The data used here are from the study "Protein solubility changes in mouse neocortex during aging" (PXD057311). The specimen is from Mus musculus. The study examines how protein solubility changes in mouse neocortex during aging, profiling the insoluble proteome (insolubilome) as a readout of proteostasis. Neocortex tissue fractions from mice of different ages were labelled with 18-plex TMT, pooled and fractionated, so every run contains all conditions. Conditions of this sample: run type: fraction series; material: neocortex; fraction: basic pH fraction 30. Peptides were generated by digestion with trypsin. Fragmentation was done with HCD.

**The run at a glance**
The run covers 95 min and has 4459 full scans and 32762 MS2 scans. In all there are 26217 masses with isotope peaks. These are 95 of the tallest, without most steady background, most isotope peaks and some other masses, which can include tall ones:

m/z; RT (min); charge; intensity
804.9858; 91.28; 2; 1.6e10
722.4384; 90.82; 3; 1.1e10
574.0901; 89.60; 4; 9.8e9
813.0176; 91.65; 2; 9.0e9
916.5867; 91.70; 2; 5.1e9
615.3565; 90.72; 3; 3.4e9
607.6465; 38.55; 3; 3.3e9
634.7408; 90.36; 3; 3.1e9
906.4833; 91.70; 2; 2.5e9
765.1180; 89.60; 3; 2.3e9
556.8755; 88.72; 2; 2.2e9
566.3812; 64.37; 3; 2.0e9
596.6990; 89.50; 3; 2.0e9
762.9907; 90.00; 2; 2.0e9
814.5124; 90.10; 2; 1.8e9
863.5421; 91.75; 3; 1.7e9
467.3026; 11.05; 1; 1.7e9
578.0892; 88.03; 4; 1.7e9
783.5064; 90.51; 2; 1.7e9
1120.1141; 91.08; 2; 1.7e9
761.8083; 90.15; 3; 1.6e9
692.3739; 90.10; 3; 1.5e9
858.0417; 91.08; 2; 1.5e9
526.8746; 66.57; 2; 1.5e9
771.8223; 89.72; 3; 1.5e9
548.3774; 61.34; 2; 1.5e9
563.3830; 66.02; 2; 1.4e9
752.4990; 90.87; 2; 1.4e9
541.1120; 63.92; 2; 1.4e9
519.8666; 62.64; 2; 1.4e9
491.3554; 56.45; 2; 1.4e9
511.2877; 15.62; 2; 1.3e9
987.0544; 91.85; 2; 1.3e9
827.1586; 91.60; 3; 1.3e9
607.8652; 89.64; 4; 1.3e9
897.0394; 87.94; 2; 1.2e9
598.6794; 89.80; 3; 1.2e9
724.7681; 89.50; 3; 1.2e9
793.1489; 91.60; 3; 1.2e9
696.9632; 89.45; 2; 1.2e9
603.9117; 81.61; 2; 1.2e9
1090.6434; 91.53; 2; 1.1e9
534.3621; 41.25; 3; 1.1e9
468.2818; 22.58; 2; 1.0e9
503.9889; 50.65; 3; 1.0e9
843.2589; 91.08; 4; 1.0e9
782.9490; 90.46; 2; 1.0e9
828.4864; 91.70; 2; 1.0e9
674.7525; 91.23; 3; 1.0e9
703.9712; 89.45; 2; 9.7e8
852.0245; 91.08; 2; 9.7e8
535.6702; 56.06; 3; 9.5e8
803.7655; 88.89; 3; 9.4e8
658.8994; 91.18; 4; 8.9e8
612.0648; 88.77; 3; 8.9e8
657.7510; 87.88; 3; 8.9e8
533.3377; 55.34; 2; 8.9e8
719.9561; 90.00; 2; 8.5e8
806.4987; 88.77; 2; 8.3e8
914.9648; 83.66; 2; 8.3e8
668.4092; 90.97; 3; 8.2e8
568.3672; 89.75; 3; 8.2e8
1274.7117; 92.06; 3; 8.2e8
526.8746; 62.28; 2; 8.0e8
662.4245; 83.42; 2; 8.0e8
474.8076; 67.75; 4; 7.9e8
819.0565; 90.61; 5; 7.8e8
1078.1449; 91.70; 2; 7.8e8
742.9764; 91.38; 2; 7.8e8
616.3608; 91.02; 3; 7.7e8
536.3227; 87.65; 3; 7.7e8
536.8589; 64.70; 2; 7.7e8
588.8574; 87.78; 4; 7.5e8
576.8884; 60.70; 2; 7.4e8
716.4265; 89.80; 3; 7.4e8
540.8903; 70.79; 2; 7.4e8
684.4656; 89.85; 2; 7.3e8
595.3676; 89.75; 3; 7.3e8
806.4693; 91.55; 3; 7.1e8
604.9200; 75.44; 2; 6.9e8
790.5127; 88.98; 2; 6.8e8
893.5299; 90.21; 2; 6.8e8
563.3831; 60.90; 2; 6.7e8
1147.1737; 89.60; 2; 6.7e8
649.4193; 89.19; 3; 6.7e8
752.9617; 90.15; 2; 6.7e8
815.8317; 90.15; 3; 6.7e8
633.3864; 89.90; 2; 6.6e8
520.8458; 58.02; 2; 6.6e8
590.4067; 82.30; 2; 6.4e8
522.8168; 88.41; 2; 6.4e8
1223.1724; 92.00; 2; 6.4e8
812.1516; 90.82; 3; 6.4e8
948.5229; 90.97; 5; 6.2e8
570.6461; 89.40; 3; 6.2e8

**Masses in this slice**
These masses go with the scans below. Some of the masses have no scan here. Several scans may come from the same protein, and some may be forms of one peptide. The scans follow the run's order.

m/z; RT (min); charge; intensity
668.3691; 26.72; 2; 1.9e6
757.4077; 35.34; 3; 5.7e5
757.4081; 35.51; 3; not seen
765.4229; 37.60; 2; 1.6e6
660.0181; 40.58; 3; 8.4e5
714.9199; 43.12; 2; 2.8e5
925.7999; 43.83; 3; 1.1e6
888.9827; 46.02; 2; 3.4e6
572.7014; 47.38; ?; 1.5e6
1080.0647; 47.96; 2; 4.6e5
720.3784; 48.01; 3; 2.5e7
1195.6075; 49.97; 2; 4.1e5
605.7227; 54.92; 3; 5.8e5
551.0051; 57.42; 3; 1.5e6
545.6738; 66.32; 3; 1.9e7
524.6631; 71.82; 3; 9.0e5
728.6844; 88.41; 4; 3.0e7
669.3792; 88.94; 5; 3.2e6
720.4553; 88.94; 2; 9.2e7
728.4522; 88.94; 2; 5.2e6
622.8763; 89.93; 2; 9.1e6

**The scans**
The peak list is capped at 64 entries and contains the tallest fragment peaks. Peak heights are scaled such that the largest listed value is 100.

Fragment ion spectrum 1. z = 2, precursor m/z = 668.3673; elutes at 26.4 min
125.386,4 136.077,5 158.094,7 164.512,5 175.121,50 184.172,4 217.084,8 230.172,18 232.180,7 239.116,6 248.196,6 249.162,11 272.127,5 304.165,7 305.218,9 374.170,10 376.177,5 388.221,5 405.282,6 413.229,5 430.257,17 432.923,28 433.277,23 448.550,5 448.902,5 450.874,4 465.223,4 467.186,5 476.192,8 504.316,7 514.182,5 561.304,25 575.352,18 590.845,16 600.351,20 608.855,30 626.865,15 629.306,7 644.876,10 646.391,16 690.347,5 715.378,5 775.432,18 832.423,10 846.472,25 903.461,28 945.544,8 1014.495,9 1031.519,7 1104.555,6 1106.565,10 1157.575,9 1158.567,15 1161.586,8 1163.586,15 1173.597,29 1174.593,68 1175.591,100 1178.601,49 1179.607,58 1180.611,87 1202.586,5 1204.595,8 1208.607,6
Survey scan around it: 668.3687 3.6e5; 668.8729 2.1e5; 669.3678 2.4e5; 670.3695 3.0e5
Best hit: (tmtpro)-QAAAEAVSER
Confidence in the match: confident, 99%
Other possibilities: none in contention
From: Sarcolemmal membrane-associated protein (Slmap, Q3URD3)
Fragment matches: 158.09 -> y1-NH3+, 175.12 -> y1+, 272.13 -> int AAE, 304.17 -> y2+, 305.22 -> intact tag, 374.17 -> y3-NH3+, 405.28 -> a1+, 433.28 -> b1+, 504.32 -> b2+, 561.30 -> y5+, 575.35 -> b3+, 646.39 -> b4+, 690.35 -> y6+, 775.43 -> b5+, 832.42 -> y8+, 846.47 -> b6+, 903.46 -> y9+, 945.54 -> b7+

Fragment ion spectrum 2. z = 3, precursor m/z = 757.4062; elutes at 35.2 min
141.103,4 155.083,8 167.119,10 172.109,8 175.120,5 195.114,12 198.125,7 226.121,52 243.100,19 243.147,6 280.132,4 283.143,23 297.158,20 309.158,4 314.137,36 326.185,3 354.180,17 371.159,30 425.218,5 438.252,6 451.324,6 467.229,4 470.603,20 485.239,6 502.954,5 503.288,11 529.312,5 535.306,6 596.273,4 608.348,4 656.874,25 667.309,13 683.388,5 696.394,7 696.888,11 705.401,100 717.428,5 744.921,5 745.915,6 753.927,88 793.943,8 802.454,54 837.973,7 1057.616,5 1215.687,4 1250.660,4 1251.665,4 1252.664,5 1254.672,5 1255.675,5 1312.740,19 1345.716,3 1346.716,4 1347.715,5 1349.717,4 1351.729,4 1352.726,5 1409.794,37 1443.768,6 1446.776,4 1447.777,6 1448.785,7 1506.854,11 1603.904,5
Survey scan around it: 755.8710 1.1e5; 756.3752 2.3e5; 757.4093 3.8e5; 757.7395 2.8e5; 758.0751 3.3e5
Best hit: (ac)-AEAGPQAPPPPGTPSRHEK(tmtpro)
Confidence in the match: confident, 99%
Other possibilities: none in contention
From: Transcription factor E2F4 (E2f4, Q8R0K9)
Fragment matches: 155.08 -> int GP, 167.12 -> int PP-CO, 195.11 -> int PP, 198.13 -> int PQ-CO, 226.12 -> int PQ, 243.10 -> b2+, 283.14 -> int GPQ, 297.16 -> int PQA, 314.14 -> b3+, 354.18 -> int AGPQ, 371.16 -> b4+, 451.32 -> y1+, 529.31 -> y6++, 596.27 -> b6+, 608.35 -> y8++, 656.87 -> y9++, 667.31 -> b7+, 696.39 -> y10-H2O++, 696.89 -> y10-NH3++, 705.40 -> y10++, 717.43 -> y3+, 744.92 -> y11-H2O++, 753.93 -> y11++, 793.94 -> y12-NH3++, 802.45 -> y12++, 837.97 -> y13++, 1057.62 -> y6+, 1215.69 -> y8+, 1312.74 -> y9+, 1409.79 -> y10+, 1506.85 -> y11+, 1603.90 -> y12+

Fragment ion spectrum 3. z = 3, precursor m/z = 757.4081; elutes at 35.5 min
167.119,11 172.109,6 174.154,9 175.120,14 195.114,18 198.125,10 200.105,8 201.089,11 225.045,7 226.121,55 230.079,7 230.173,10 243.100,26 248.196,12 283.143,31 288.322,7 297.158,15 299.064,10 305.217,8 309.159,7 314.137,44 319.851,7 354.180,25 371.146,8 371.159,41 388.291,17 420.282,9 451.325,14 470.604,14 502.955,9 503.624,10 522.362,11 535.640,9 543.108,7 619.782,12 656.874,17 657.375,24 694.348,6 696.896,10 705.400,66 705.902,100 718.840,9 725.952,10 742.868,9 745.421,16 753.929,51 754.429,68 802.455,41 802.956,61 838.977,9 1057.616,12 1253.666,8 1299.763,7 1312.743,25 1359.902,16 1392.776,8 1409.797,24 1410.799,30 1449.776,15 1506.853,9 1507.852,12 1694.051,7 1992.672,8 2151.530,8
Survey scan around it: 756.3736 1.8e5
Same precursor as scan 2 and at about the same time. Shared peaks include that scan's y6+, y9+, y9++, y10+, y10++, y11+, y11++ and y12++.
Best hit: (ac)-AEAGPQAPPPPGTPSRHEK(tmtpro)
Confidence in the match: confident, 99%
Other possibilities: none in contention
From: Transcription factor E2F4 (E2f4, Q8R0K9)
Fragment matches: 226.12 -> int AGP, 243.10 -> b2+, 283.14 -> int GPQ, 297.16 -> int PQA, 305.22 -> intact tag, 314.14 -> b3+, 354.18 -> int AGPQ, 371.16 -> b4+, 451.33 -> y1+, 656.87 -> y9++, 657.38 -> y9++ isotope, 705.40 -> y10++, 705.90 -> y10++ isotope, 745.42 -> y11-NH3++, 753.93 -> y11++, 754.43 -> y11++ isotope, 802.46 -> y12++, 802.96 -> y12++ isotope, 1057.62 -> y6+, 1312.74 -> y9+, 1392.78 -> y10-NH3+, 1409.80 -> y10+, 1410.80 -> y10+ isotope, 1506.85 -> y11+, 1507.85 -> y11+ isotope

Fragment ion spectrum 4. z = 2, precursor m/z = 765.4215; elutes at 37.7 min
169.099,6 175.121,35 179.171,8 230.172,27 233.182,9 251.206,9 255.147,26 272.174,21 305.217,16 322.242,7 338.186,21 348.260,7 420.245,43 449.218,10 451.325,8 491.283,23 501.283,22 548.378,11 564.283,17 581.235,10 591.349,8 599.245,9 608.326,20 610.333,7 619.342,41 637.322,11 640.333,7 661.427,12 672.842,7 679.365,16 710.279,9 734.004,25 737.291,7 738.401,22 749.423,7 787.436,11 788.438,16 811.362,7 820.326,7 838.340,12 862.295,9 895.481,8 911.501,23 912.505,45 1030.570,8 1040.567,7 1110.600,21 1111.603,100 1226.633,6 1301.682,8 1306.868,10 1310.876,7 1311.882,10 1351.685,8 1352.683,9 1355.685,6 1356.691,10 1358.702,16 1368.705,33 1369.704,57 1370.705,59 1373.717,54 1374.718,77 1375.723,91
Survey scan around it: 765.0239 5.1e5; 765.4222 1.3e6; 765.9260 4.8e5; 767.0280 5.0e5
Best hit: (tmtpro)-DAQPALETQPR
Confidence in the match: confident, 99%
Other possibilities: none in contention
From: Soluble lamin-associated protein of 75 kDa (Fam169a, Q5XG69)
Fragment matches: 175.12 -> y1+, 255.15 -> y2-NH3+, 272.17 -> y2+, 305.22 -> intact tag, 420.25 -> b1+, 491.28 -> b2+, 501.28 -> y4+, 591.35 -> a3+, 619.34 -> b3+, 640.33 -> int PALETQ, 787.44 -> b5+, 911.50 -> y8+, 1110.60 -> y10+

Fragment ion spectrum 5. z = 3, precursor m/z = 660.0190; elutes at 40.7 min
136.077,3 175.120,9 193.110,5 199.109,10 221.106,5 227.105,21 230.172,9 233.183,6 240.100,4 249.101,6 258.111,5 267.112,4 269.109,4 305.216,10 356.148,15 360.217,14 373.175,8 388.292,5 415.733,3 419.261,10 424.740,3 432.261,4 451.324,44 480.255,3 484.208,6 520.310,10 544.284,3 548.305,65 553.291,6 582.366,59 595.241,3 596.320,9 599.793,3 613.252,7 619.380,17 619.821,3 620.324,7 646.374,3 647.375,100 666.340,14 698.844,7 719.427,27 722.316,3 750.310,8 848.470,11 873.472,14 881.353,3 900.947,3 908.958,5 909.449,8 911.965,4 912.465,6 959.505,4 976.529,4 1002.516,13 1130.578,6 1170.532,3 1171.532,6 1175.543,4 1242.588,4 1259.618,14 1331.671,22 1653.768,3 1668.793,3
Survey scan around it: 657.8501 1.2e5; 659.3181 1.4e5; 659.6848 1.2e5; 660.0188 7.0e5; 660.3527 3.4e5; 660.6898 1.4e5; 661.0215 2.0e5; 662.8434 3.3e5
Best hit: (tmtpro)-NEVPEEQEHMK(tmtpro)
Confidence in the match: confident, 99%
Other possibilities: none in contention
From: 1-acyl-sn-glycerol-3-phosphate acyltransferase epsilon (Agpat5, Q9D1E8)
Fragment matches: 199.11 -> int PE-CO, 227.11 -> int PE, 240.10 -> int EQ-H2O, 249.10 -> int EH-H2O, 258.11 -> int EQ, 267.11 -> int EH, 269.11 -> int HM, 305.22 -> intact tag, 356.15 -> int PEE, 360.22 -> y3++, 415.73 -> y4-H2O++, 419.26 -> b1+, 424.74 -> y4++, 451.32 -> y1+, 480.26 -> y5-NH3++, 484.21 -> int PEEQ, 520.31 -> a2+, 544.28 -> y6-H2O++, 548.31 -> b2+, 553.29 -> y6++, 582.37 -> y2+, 613.25 -> int PEEQE, 619.38 -> a3+, 647.38 -> b3+, 666.34 -> y8++, 698.84 -> b9++, 719.43 -> y3+, 750.31 -> int PEEQEH, 848.47 -> y4+, 873.47 -> b5+, 959.51 -> y5-NH3+, 976.53 -> y5+, 1002.52 -> b6+, 1130.58 -> b7+, 1242.59 -> b8-NH3+, 1259.62 -> b8+, 1331.67 -> y8+

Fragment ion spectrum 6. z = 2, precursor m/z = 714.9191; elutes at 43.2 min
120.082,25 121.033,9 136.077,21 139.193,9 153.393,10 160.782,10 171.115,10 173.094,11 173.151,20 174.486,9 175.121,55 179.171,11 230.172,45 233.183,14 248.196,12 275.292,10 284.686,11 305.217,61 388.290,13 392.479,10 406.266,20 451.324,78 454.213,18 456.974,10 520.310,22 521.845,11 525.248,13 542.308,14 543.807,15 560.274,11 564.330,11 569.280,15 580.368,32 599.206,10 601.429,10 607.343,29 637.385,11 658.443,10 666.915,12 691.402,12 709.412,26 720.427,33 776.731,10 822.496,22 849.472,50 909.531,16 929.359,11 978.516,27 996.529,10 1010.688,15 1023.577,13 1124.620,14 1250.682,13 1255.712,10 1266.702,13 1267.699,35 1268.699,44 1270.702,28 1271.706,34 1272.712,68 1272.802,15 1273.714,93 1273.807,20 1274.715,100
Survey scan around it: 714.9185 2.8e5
Best hit: (tmtpro)-TNSLEEK(tmtpro)
Confidence in the match: confident, 99%
Other possibilities: none in contention
From: Glutamate decarboxylase 1 (Gad1, P48318)
Fragment matches: 305.22 -> intact tag, 406.27 -> b1+, 451.32 -> y1+, 520.31 -> b2+, 580.37 -> y2+, 607.34 -> b3+, 691.40 -> y3-H2O+, 709.41 -> y3+, 720.43 -> b4+, 822.50 -> y4+, 849.47 -> b5+, 909.53 -> y5+, 978.52 -> b6+, 1023.58 -> y6+

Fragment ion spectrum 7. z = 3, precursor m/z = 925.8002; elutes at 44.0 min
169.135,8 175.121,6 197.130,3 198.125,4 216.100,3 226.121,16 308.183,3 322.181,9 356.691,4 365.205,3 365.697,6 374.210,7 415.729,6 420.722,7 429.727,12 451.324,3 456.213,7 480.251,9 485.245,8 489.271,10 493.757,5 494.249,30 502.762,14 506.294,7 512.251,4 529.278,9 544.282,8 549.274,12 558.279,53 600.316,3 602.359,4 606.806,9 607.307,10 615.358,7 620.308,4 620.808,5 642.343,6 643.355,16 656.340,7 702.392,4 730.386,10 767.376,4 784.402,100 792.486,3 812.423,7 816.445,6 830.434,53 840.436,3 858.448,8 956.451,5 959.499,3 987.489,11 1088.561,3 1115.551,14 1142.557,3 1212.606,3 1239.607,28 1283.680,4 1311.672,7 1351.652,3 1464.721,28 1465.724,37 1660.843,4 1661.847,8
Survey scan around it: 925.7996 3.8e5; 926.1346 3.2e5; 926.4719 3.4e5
Best hit: (tmtpro)-GSGHSQEQPVPQPSVGDPSAPQER
Confidence in the match: confident, 99%
Other possibilities: none in contention
From: Caskin-2 (Caskin2, Q8VHK1)
Fragment matches: 169.14 -> int PV-CO, 175.12 -> y1+, 197.13 -> int PV, 198.13 -> int QP-CO, 216.10 -> int SQ, 226.12 -> int QP, 322.18 -> b4++, 356.69 -> b5-H2O++, 365.70 -> b5++, 420.72 -> b6-H2O++, 429.73 -> b6++, 456.21 -> int PSVGD, 485.25 -> b7-H2O++, 494.25 -> b7++, 506.29 -> b3+, 512.25 -> y4-NH3+, 529.28 -> y4+, 549.27 -> b8-H2O++, 558.28 -> b8++, 600.32 -> y5+, 606.81 -> b9++, 607.31 -> b9++ isotope, 615.36 -> a4+, 620.31 -> y12++, 620.81 -> y12++ isotope, 643.36 -> b4+, 656.34 -> b10++, 702.39 -> a5+, 730.39 -> b5+, 767.38 -> y7-NH3+, 784.40 -> y7+, 840.44 -> b6-H2O+, 858.45 -> b6+, 956.45 -> y9+, 959.50 -> a7+, 987.49 -> b7+, 1115.55 -> b8+, 1142.56 -> y11+, 1212.61 -> b9+, 1239.61 -> y12+, 1283.68 -> a10+, 1311.67 -> b10+, 1464.72 -> y14+, 1465.72 -> y14+ isotope, 1660.84 -> y16+

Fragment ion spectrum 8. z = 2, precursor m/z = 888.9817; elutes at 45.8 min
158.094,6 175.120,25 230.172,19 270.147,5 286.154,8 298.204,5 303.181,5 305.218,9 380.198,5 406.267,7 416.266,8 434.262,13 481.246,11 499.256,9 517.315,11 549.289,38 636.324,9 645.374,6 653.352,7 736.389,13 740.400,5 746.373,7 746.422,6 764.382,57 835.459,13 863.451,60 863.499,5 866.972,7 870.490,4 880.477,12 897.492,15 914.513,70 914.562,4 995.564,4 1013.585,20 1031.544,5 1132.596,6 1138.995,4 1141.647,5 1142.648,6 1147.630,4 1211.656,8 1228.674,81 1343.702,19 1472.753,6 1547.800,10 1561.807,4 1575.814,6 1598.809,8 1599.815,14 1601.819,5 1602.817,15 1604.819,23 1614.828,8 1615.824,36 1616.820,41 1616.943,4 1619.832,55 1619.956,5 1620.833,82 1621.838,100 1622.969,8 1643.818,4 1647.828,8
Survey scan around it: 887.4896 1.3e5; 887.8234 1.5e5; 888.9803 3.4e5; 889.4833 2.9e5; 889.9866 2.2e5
Best hit: (tmtpro)-EDSQVPATQTLQR
Confidence in the match: confident, 99%
Other possibilities: none in contention
From: A-kinase anchor protein 12 (Akap12, Q9WTQ5)
Fragment matches: 158.09 -> y1-NH3+, 175.12 -> y1+, 270.15 -> int PAT, 286.15 -> y2-NH3+, 303.18 -> y2+, 305.22 -> intact tag, 406.27 -> a1+, 416.27 -> y3+, 434.26 -> b1+, 499.26 -> int PATQT, 517.32 -> y4+, 549.29 -> b2+, 636.32 -> b3+, 645.37 -> y5+, 736.39 -> a4+, 746.37 -> b4-H2O+, 746.42 -> y6+, 764.38 -> b4+, 835.46 -> a5+, 863.45 -> b5+, 880.48 -> precursor-NH3++, 897.49 -> y8-NH3+, 914.51 -> y8+, 995.56 -> y9-H2O+, 1013.59 -> y9+, 1031.54 -> b7+, 1132.60 -> b8+, 1141.65 -> y10+, 1142.65 -> y10+ isotope, 1211.66 -> y11-NH3+, 1228.67 -> y11+, 1343.70 -> y12+

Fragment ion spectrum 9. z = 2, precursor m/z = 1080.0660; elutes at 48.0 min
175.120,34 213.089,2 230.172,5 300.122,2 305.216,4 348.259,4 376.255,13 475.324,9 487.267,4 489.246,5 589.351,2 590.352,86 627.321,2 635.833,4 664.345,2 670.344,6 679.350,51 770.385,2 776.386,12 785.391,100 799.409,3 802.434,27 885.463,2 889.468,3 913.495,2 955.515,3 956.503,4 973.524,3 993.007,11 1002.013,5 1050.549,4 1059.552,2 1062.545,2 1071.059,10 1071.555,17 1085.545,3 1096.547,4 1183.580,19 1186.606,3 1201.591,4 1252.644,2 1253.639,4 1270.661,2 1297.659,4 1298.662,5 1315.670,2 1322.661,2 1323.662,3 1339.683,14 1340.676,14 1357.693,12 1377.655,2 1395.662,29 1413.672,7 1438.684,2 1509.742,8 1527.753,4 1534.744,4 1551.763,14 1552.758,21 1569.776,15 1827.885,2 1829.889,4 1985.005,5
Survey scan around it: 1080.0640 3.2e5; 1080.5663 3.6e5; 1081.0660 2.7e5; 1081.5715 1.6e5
Best hit: (tmtpro)-AVDPDSPAEASGLRAQDR
Confidence in the match: probable, 90%
Other possibilities: none in contention
From: Na(+)/H(+) exchange regulatory cofactor NHE-RF1 (Nherf1, P70441)
Fragment matches: 175.12 -> y1+, 213.09 -> int DP, 300.12 -> int PDS, 305.22 -> intact tag, 348.26 -> a1+, 376.26 -> b1+, 475.32 -> b2+, 487.27 -> y9++, 489.25 -> y4+, 590.35 -> b3+, 627.32 -> y12-NH3++, 635.83 -> y12++, 670.34 -> y13-H2O++, 679.35 -> y13++, 776.39 -> y15-H2O++, 785.39 -> y15++, 802.43 -> b5+, 885.46 -> y8-NH3+, 889.47 -> b6+, 955.52 -> y9-H2O+, 956.50 -> y9-NH3+, 973.52 -> y9+, 993.01 -> b17++, 1071.06 -> precursor-H2O++, 1071.56 -> precursor-NH3++, 1085.55 -> y10-NH3+, 1186.61 -> b9+, 1252.64 -> y12-H2O+, 1253.64 -> y12-NH3+, 1270.66 -> y12+, 1339.68 -> y13-H2O+, 1340.68 -> y13-NH3+, 1357.69 -> y13+, 1551.76 -> y15-H2O+, 1552.76 -> y15-NH3+, 1569.78 -> y15+, 1985.01 -> b17+

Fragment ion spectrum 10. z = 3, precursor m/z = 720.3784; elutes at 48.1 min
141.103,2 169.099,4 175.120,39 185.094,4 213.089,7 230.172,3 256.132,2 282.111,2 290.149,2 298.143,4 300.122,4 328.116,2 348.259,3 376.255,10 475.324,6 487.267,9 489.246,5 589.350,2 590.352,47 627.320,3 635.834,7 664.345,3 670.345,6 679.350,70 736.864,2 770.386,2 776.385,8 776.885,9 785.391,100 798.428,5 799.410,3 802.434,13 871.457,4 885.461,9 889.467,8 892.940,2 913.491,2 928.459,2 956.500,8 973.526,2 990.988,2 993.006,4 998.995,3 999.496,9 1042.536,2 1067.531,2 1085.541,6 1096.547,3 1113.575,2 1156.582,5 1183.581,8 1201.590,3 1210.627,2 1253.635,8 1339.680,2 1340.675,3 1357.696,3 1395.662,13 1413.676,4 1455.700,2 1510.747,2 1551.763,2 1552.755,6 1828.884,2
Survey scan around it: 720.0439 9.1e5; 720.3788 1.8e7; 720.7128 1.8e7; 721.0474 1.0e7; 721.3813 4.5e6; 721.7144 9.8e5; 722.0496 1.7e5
The same neutral mass as scan 9, at another charge and at about the same time. Shared peaks include that scan's y1+, y4+, y9+, y9++, y12++, y13+, y13++ and y15++.
Best hit: (tmtpro)-AVDPDSPAEASGLRAQDR
Confidence in the match: confident, 99%
Other possibilities: none in contention
From: Na(+)/H(+) exchange regulatory cofactor NHE-RF1 (Nherf1, P70441)
Fragment matches: 141.10 -> int PA-CO, 169.10 -> int PA, 175.12 -> y1+, 185.09 -> int SP, 213.09 -> int DP, 256.13 -> int SPA, 282.11 -> int PDS-H2O, 290.15 -> y2+, 298.14 -> int PAE, 300.12 -> int PDS, 328.12 -> int DPD, 348.26 -> a1+, 376.26 -> b1+, 475.32 -> b2+, 487.27 -> y9++, 489.25 -> y4+, 590.35 -> b3+, 627.32 -> y12-NH3++, 635.83 -> y12++, 670.35 -> y13-H2O++, 679.35 -> y13++, 736.86 -> y14++, 776.39 -> y15-H2O++, 776.89 -> y15-NH3++, 785.39 -> y15++, 798.43 -> y7-NH3+, 802.43 -> b5+, 871.46 -> b15++, 885.46 -> y8-NH3+, 889.47 -> b6+, 956.50 -> y9-NH3+, 973.53 -> y9+, 993.01 -> b17++, 1085.54 -> y10-NH3+, 1156.58 -> y11-NH3+, 1253.64 -> y12-NH3+, 1339.68 -> y13-H2O+, 1340.68 -> y13-NH3+, 1357.70 -> y13+, 1455.70 -> y14-NH3+, 1551.76 -> y15-H2O+, 1552.76 -> y15-NH3+

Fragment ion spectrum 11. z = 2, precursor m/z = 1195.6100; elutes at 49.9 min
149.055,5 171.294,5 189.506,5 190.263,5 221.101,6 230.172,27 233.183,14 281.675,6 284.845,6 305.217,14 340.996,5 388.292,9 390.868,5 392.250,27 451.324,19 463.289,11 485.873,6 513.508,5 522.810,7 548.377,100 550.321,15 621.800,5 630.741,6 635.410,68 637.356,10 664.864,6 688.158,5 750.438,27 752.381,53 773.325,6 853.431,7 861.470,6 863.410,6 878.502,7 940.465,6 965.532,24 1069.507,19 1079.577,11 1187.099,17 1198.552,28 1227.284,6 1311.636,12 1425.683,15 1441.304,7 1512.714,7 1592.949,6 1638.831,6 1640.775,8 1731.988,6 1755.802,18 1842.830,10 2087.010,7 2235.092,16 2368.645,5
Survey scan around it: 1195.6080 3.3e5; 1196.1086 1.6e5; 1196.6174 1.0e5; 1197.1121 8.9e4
Best hit: (tmtpro)-SASSDTSEELNSQDSPK(tmtpro)
Confidence in the match: confident, 99%
Other possibilities: none in contention
From: Na(+)/H(+) exchange regulatory cofactor NHE-RF1 (Nherf1, P70441)
Fragment matches: 305.22 -> intact tag, 392.25 -> b1+, 451.32 -> y1+, 463.29 -> b2+, 548.38 -> y2+, 550.32 -> b3+, 635.41 -> y3+, 637.36 -> b4+, 750.44 -> y4+, 752.38 -> b5+, 853.43 -> b6+, 861.47 -> y5-NH3+, 878.50 -> y5+, 940.47 -> b7+, 965.53 -> y6+, 1069.51 -> b8+, 1079.58 -> y7+, 1187.10 -> precursor-NH3++, 1198.55 -> b9+, 1311.64 -> b10+, 1425.68 -> b11+, 1512.71 -> b12+, 1638.83 -> y12+, 1640.78 -> b13+, 1755.80 -> b14+, 1842.83 -> b15+

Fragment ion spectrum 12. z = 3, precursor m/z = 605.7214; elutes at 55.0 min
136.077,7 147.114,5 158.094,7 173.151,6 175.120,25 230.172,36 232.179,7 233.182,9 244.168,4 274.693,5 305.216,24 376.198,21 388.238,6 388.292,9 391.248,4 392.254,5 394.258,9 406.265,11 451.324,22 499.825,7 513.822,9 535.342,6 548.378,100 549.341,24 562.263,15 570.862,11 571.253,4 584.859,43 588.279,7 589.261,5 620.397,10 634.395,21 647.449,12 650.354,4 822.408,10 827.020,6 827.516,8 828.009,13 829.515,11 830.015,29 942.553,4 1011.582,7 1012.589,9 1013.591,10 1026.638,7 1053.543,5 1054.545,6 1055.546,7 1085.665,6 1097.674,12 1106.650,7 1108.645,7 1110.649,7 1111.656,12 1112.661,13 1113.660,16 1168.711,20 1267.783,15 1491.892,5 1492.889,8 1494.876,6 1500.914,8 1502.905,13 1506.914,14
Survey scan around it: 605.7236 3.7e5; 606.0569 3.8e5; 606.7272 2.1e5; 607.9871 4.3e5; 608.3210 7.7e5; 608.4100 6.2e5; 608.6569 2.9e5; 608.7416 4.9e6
Best hit: (tmtpro)-TK(tmtpro)GMAAVPK(tmtpro)
Confidence in the match: confident, 99%
Other possibilities: none in contention
From: Glutamate decarboxylase 1 (Gad1, P48318)
Fragment matches: 274.69 -> y2++, 305.22 -> intact tag, 406.27 -> b1+, 451.32 -> y1+, 513.82 -> b4++, 548.38 -> y2+, 549.34 -> b5++, 584.86 -> b6++, 634.40 -> b7++, 647.45 -> y3+, 1026.64 -> b4+, 1097.67 -> b5+, 1168.71 -> b6+, 1267.78 -> b7+

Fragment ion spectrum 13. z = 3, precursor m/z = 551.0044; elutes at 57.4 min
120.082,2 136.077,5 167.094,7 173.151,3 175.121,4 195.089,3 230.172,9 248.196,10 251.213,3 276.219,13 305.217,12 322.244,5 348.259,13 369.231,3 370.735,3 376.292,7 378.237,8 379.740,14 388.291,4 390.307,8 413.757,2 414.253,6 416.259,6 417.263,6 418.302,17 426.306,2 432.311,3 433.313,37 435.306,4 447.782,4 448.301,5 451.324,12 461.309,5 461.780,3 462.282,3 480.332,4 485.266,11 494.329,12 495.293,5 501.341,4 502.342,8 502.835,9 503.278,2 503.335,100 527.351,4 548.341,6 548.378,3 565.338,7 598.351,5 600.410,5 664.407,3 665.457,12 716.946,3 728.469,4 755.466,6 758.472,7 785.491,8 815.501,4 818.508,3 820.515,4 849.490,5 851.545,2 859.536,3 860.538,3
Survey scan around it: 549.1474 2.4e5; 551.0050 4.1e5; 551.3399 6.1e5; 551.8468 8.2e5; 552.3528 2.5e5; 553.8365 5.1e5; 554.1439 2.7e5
Best hit: (tmtpro)-LM(ox)VQGHLTK(tmtpro)
Confidence in the match: confident, 99%
Other possibilities: none in contention
From: Sarcolemmal membrane-associated protein (Slmap, Q3URD3)
Fragment matches: 305.22 -> intact tag, 390.31 -> a1+, 418.30 -> b1+, 433.31 -> y1-H2O+, 451.32 -> y1+, 485.27 -> b6-NH3++, 501.34 -> b2-CH4SO+, 565.34 -> b2+, 600.41 -> b3-CH4SO+, 664.41 -> b3+, 665.46 -> y3+, 728.47 -> b4-CH4SO+, 785.49 -> y4-NH3+, 849.49 -> b5+, 859.54 -> y5+, 860.54 -> y5+ isotope

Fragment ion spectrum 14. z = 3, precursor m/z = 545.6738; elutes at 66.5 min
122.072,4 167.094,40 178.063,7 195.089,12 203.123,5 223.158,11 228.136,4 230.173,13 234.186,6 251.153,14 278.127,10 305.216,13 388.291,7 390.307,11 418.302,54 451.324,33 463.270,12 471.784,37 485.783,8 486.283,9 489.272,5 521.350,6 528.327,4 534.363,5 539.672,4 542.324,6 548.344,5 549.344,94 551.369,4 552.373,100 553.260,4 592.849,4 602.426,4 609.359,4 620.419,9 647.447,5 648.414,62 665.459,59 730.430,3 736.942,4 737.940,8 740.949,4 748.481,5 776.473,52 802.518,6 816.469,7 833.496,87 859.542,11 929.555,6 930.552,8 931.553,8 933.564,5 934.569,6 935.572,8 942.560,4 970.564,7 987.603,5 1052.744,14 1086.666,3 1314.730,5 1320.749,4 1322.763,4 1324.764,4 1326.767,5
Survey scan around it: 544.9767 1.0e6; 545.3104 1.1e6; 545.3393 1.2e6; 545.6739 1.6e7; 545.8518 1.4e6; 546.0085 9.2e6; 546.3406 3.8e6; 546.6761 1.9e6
Relative to scan 13, the neutral mass is about 15.99 Da lighter. The peaks in common include scan 13's b1+, y1+, y3+ and y5+. Moved by the same mass: scan 13's b2+ to 549.34, b3+ to 648.41, b5+ to 833.50.
Best hit: (tmtpro)-LMVQGHLTK(tmtpro)
Confidence in the match: confident, 99%
Other possibilities: none in contention
From: Sarcolemmal membrane-associated protein (Slmap, Q3URD3)
Fragment matches: 167.09 -> int GH-CO, 195.09 -> int GH, 223.16 -> int HL-CO, 228.14 -> int VQ, 251.15 -> int HL, 305.22 -> intact tag, 390.31 -> a1+, 418.30 -> b1+, 451.32 -> y1+, 485.78 -> b6++, 486.28 -> b6++ isotope, 521.35 -> a2+, 534.36 -> y2-H2O+, 539.67 -> precursor-H2O+++, 542.32 -> b7++, 549.34 -> b2+, 552.37 -> y2+, 592.85 -> b8++, 609.36 -> y8++, 620.42 -> a3+, 647.45 -> y3-H2O+, 648.41 -> b3+, 665.46 -> y3+, 748.48 -> a4+, 776.47 -> b4+, 802.52 -> y4+, 816.47 -> b5-NH3+, 833.50 -> b5+, 859.54 -> y5+, 942.56 -> a6+, 970.56 -> b6+, 987.60 -> y6+, 1086.67 -> y7+

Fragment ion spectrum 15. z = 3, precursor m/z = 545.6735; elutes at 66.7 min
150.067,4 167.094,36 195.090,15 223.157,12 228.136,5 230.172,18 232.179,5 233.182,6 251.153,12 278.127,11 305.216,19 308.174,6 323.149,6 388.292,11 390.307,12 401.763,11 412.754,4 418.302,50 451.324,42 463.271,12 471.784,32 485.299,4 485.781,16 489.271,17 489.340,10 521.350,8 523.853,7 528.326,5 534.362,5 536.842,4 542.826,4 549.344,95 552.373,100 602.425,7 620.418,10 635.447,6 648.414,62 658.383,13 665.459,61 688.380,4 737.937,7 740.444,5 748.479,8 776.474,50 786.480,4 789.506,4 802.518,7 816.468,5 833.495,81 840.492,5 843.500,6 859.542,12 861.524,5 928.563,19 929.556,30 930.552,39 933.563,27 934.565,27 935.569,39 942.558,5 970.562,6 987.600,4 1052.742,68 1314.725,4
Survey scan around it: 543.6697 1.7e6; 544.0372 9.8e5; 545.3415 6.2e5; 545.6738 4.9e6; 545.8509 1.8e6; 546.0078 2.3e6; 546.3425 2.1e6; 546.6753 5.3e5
The same precursor as scan 14 and at about the same time. Recurring here: scan 14's b6+, b6++, y1+, y2+, y3+, y4+, y5+ and y6+.
Best hit: (tmtpro)-LMVQGHLTK(tmtpro)
Confidence in the match: confident, 99%
Other possibilities: none in contention
From: Sarcolemmal membrane-associated protein (Slmap, Q3URD3)
Fragment matches: 167.09 -> int GH-CO, 195.09 -> int GH, 223.16 -> int HL-CO, 228.14 -> int VQ, 251.15 -> int HL, 305.22 -> intact tag, 308.17 -> int GHL, 323.15 -> int QGH, 390.31 -> a1+, 401.76 -> y4++, 418.30 -> b1+, 451.32 -> y1+, 485.30 -> y6-H2O++, 485.78 -> b6++, 521.35 -> a2+, 534.36 -> y2-H2O+, 549.34 -> b2+, 552.37 -> y2+, 620.42 -> a3+, 648.41 -> b3+, 665.46 -> y3+, 748.48 -> a4+, 776.47 -> b4+, 802.52 -> y4+, 816.47 -> b5-NH3+, 833.50 -> b5+, 859.54 -> y5+, 942.56 -> a6+, 970.56 -> b6+, 987.60 -> y6+

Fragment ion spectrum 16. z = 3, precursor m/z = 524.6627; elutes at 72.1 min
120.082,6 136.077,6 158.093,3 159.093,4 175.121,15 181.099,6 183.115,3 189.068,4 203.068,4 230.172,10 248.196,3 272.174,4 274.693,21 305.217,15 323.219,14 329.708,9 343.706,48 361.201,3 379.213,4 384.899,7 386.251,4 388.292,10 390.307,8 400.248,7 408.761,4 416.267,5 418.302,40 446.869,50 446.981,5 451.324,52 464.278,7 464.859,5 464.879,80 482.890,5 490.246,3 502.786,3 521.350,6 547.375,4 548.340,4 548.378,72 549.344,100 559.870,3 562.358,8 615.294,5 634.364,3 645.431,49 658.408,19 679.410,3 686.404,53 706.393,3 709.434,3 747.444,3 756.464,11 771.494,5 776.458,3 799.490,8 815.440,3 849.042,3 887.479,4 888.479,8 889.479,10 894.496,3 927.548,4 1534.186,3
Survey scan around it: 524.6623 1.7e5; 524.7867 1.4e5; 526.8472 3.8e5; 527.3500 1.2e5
Best hit: (tmtpro)-LMHIQPPK(tmtpro)
Confidence in the match: confident, 99%
Other possibilities: none in contention
From: Mediator of RNA polymerase II transcription subunit 19 (Med19, Q8C1S0)
Fragment matches: 274.69 -> y2++, 305.22 -> intact tag, 323.22 -> y3++, 343.71 -> b3++, 379.21 -> int HIQ, 390.31 -> a1+, 400.25 -> b4++, 418.30 -> b1+, 451.32 -> y1+, 464.28 -> b5++, 521.35 -> a2+, 548.38 -> y2+, 549.34 -> b2+, 645.43 -> y3+, 658.41 -> a3+, 686.40 -> b3+, 756.46 -> y4-NH3+, 771.49 -> a4+, 799.49 -> b4+, 927.55 -> b5+

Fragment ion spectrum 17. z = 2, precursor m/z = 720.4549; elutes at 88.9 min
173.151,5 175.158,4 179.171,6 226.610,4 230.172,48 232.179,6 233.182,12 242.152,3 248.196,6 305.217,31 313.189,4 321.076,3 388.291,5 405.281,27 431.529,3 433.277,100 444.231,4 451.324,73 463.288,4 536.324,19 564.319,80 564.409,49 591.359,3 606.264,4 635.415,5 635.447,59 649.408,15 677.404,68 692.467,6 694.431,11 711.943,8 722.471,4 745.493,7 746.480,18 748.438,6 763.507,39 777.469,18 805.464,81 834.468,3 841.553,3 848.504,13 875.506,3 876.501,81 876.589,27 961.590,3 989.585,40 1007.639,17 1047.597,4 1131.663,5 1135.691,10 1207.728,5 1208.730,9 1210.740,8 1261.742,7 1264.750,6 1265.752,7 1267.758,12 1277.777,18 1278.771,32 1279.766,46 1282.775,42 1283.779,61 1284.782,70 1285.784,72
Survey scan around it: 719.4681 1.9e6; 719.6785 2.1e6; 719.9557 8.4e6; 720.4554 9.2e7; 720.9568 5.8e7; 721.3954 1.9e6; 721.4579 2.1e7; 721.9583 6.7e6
Best hit: (tmtpro)-QMLQALK(tmtpro)
Confidence in the match: confident, 99%
Other possibilities: none in contention
From: Fibronectin type III and SPRY domain-containing protein 1 (Fsd1, Q7TPM6)
Fragment matches: 242.15 -> int LQ, 305.22 -> intact tag, 313.19 -> int LQA, 405.28 -> a1+, 433.28 -> b1+, 444.23 -> int MLQA, 451.32 -> y1+, 536.32 -> a2+, 564.32 -> b2+, 564.41 -> y2+, 635.45 -> y3+, 649.41 -> a3+, 677.40 -> b3+, 711.94 -> precursor-NH3++, 745.49 -> y4-H2O+, 746.48 -> y4-NH3+, 763.51 -> y4+, 777.47 -> a4+, 805.46 -> b4+, 848.50 -> a5+, 876.50 -> b5+, 876.59 -> y5+, 961.59 -> a6+, 989.59 -> b6+, 1007.64 -> y6+

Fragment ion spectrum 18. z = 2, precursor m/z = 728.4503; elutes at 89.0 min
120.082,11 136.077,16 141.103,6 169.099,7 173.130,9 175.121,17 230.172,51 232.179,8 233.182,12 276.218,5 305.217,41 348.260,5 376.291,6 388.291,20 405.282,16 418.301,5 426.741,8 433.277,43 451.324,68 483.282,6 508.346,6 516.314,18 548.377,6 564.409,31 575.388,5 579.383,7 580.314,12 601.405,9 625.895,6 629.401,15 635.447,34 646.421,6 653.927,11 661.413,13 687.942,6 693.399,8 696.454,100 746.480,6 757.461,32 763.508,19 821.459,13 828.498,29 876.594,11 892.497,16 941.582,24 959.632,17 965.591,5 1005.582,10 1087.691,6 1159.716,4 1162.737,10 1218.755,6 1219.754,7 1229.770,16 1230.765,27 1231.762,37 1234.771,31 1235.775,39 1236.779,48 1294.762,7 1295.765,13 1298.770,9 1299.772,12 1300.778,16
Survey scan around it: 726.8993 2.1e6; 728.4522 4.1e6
Relative to scan 17, the neutral mass is about 15.99 Da heavier. Shared peaks include that scan's b1+, y1+, y2+, y3+, y4+ and y5+. Moved by the same mass: that scan's b2+ to 580.31, b3+ to 693.40, b4+ to 821.46, b5+ to 892.50, b6+ to 1005.58.
Best hit: (tmtpro)-QM(ox)LQALK(tmtpro)
Confidence in the match: confident, 99%
Other possibilities: none in contention
From: Fibronectin type III and SPRY domain-containing protein 1 (Fsd1, Q7TPM6)
Fragment matches: 305.22 -> intact tag, 405.28 -> a1+, 433.28 -> b1+, 451.32 -> y1+, 516.31 -> b2-CH4SO+, 564.41 -> y2+, 580.31 -> b2+, 629.40 -> b3-CH4SO+, 635.45 -> y3+, 693.40 -> b3+, 696.45 -> precursor-CH4SO++, 746.48 -> y4-NH3+, 757.46 -> b4-CH4SO+, 763.51 -> y4+, 821.46 -> b4+, 828.50 -> b5-CH4SO+, 876.59 -> y5+, 892.50 -> b5+, 941.58 -> b6-CH4SO+, 959.63 -> y6-CH4SO+, 1005.58 -> b6+

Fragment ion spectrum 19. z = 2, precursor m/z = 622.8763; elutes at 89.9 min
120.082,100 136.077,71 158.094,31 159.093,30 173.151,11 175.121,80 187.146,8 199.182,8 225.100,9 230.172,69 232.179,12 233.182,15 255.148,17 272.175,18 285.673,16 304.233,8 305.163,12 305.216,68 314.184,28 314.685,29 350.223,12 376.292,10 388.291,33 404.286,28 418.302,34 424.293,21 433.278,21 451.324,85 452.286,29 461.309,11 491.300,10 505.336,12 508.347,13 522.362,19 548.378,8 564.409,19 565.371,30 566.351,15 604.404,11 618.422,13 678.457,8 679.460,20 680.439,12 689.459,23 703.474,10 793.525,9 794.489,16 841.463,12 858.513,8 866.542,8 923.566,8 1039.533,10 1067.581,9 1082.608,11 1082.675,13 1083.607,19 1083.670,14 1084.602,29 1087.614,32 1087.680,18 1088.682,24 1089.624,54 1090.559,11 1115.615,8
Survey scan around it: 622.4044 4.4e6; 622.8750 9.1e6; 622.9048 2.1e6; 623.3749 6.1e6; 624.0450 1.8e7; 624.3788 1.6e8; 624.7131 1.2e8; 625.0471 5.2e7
Best hit: (tmtpro)-VLTAYAFR
Confidence in the match: probable, 95%
Other possibilities: none in contention
From: TBC1 domain family member 9B (Tbc1d9b, Q5SVR0) (or a close relative)
Fragment matches: 120.08 -> imm F, 136.08 -> imm Y, 158.09 -> y1-NH3+, 175.12 -> y1+, 305.16 -> y2-NH3+, 305.22 -> intact tag, 376.29 -> a1+, 404.29 -> b1+, 618.42 -> b3+, 689.46 -> b4+, 841.46 -> y7+, 923.57 -> b6+

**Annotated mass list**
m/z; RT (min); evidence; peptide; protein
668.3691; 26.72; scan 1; (tmtpro)-QAAAEAVSER; Slmap
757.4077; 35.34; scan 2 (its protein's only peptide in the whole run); (ac)-AEAGPQAPPPPGTPSRHEK(tmtpro); E2f4 (rests on one peptide)
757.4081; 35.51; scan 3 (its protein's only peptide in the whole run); (ac)-AEAGPQAPPPPGTPSRHEK(tmtpro); E2f4 (rests on one peptide)
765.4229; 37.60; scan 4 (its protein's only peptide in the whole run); (tmtpro)-DAQPALETQPR; Fam169a (rests on one peptide)
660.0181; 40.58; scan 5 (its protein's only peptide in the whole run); (tmtpro)-NEVPEEQEHMK(tmtpro); Agpat5 (rests on one peptide)
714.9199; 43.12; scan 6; (tmtpro)-TNSLEEK(tmtpro); Gad1
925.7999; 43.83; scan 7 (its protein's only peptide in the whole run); (tmtpro)-GSGHSQEQPVPQPSVGDPSAPQER; Caskin2 (rests on one peptide)
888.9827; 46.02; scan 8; (tmtpro)-EDSQVPATQTLQR; Akap12
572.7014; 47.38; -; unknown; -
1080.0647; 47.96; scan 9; (tmtpro)-AVDPDSPAEASGLRAQDR; Nherf1
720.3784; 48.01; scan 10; (tmtpro)-AVDPDSPAEASGLRAQDR; Nherf1
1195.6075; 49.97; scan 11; (tmtpro)-SASSDTSEELNSQDSPK(tmtpro); Nherf1
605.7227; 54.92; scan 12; (tmtpro)-TK(tmtpro)GMAAVPK(tmtpro); Gad1
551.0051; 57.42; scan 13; (tmtpro)-LM(ox)VQGHLTK(tmtpro); Slmap
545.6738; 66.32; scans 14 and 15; (tmtpro)-LMVQGHLTK(tmtpro); Slmap
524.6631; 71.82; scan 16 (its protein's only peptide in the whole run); (tmtpro)-LMHIQPPK(tmtpro); Med19 (rests on one peptide)
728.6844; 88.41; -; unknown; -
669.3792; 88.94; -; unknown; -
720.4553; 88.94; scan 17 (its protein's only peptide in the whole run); (tmtpro)-QMLQALK(tmtpro); Fsd1 (rests on one peptide)
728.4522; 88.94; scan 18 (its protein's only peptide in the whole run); (tmtpro)-QM(ox)LQALK(tmtpro); Fsd1 (rests on one peptide)
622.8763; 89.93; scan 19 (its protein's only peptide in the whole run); (tmtpro)-VLTAYAFR; Tbc1d9b (or a close relative) (rests on one peptide)

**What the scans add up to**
- Scans 1, 13, 14 and 15: 2 peptides of Sarcolemmal membrane-associated protein (Slmap, Q3URD3). These scans cover residues 436-444 and 606-615 of its 845 residues.
- Scans 6 and 12: 2 peptides of Glutamate decarboxylase 1 (Gad1, P48318). These scans cover residues 53-59 and 272-280 of its 593 residues.
- Scans 9, 10 and 11: 2 peptides of Na(+)/H(+) exchange regulatory cofactor NHE-RF1 (Nherf1, P70441). These scans cover residues 176-193 and 283-299 of its 355 residues.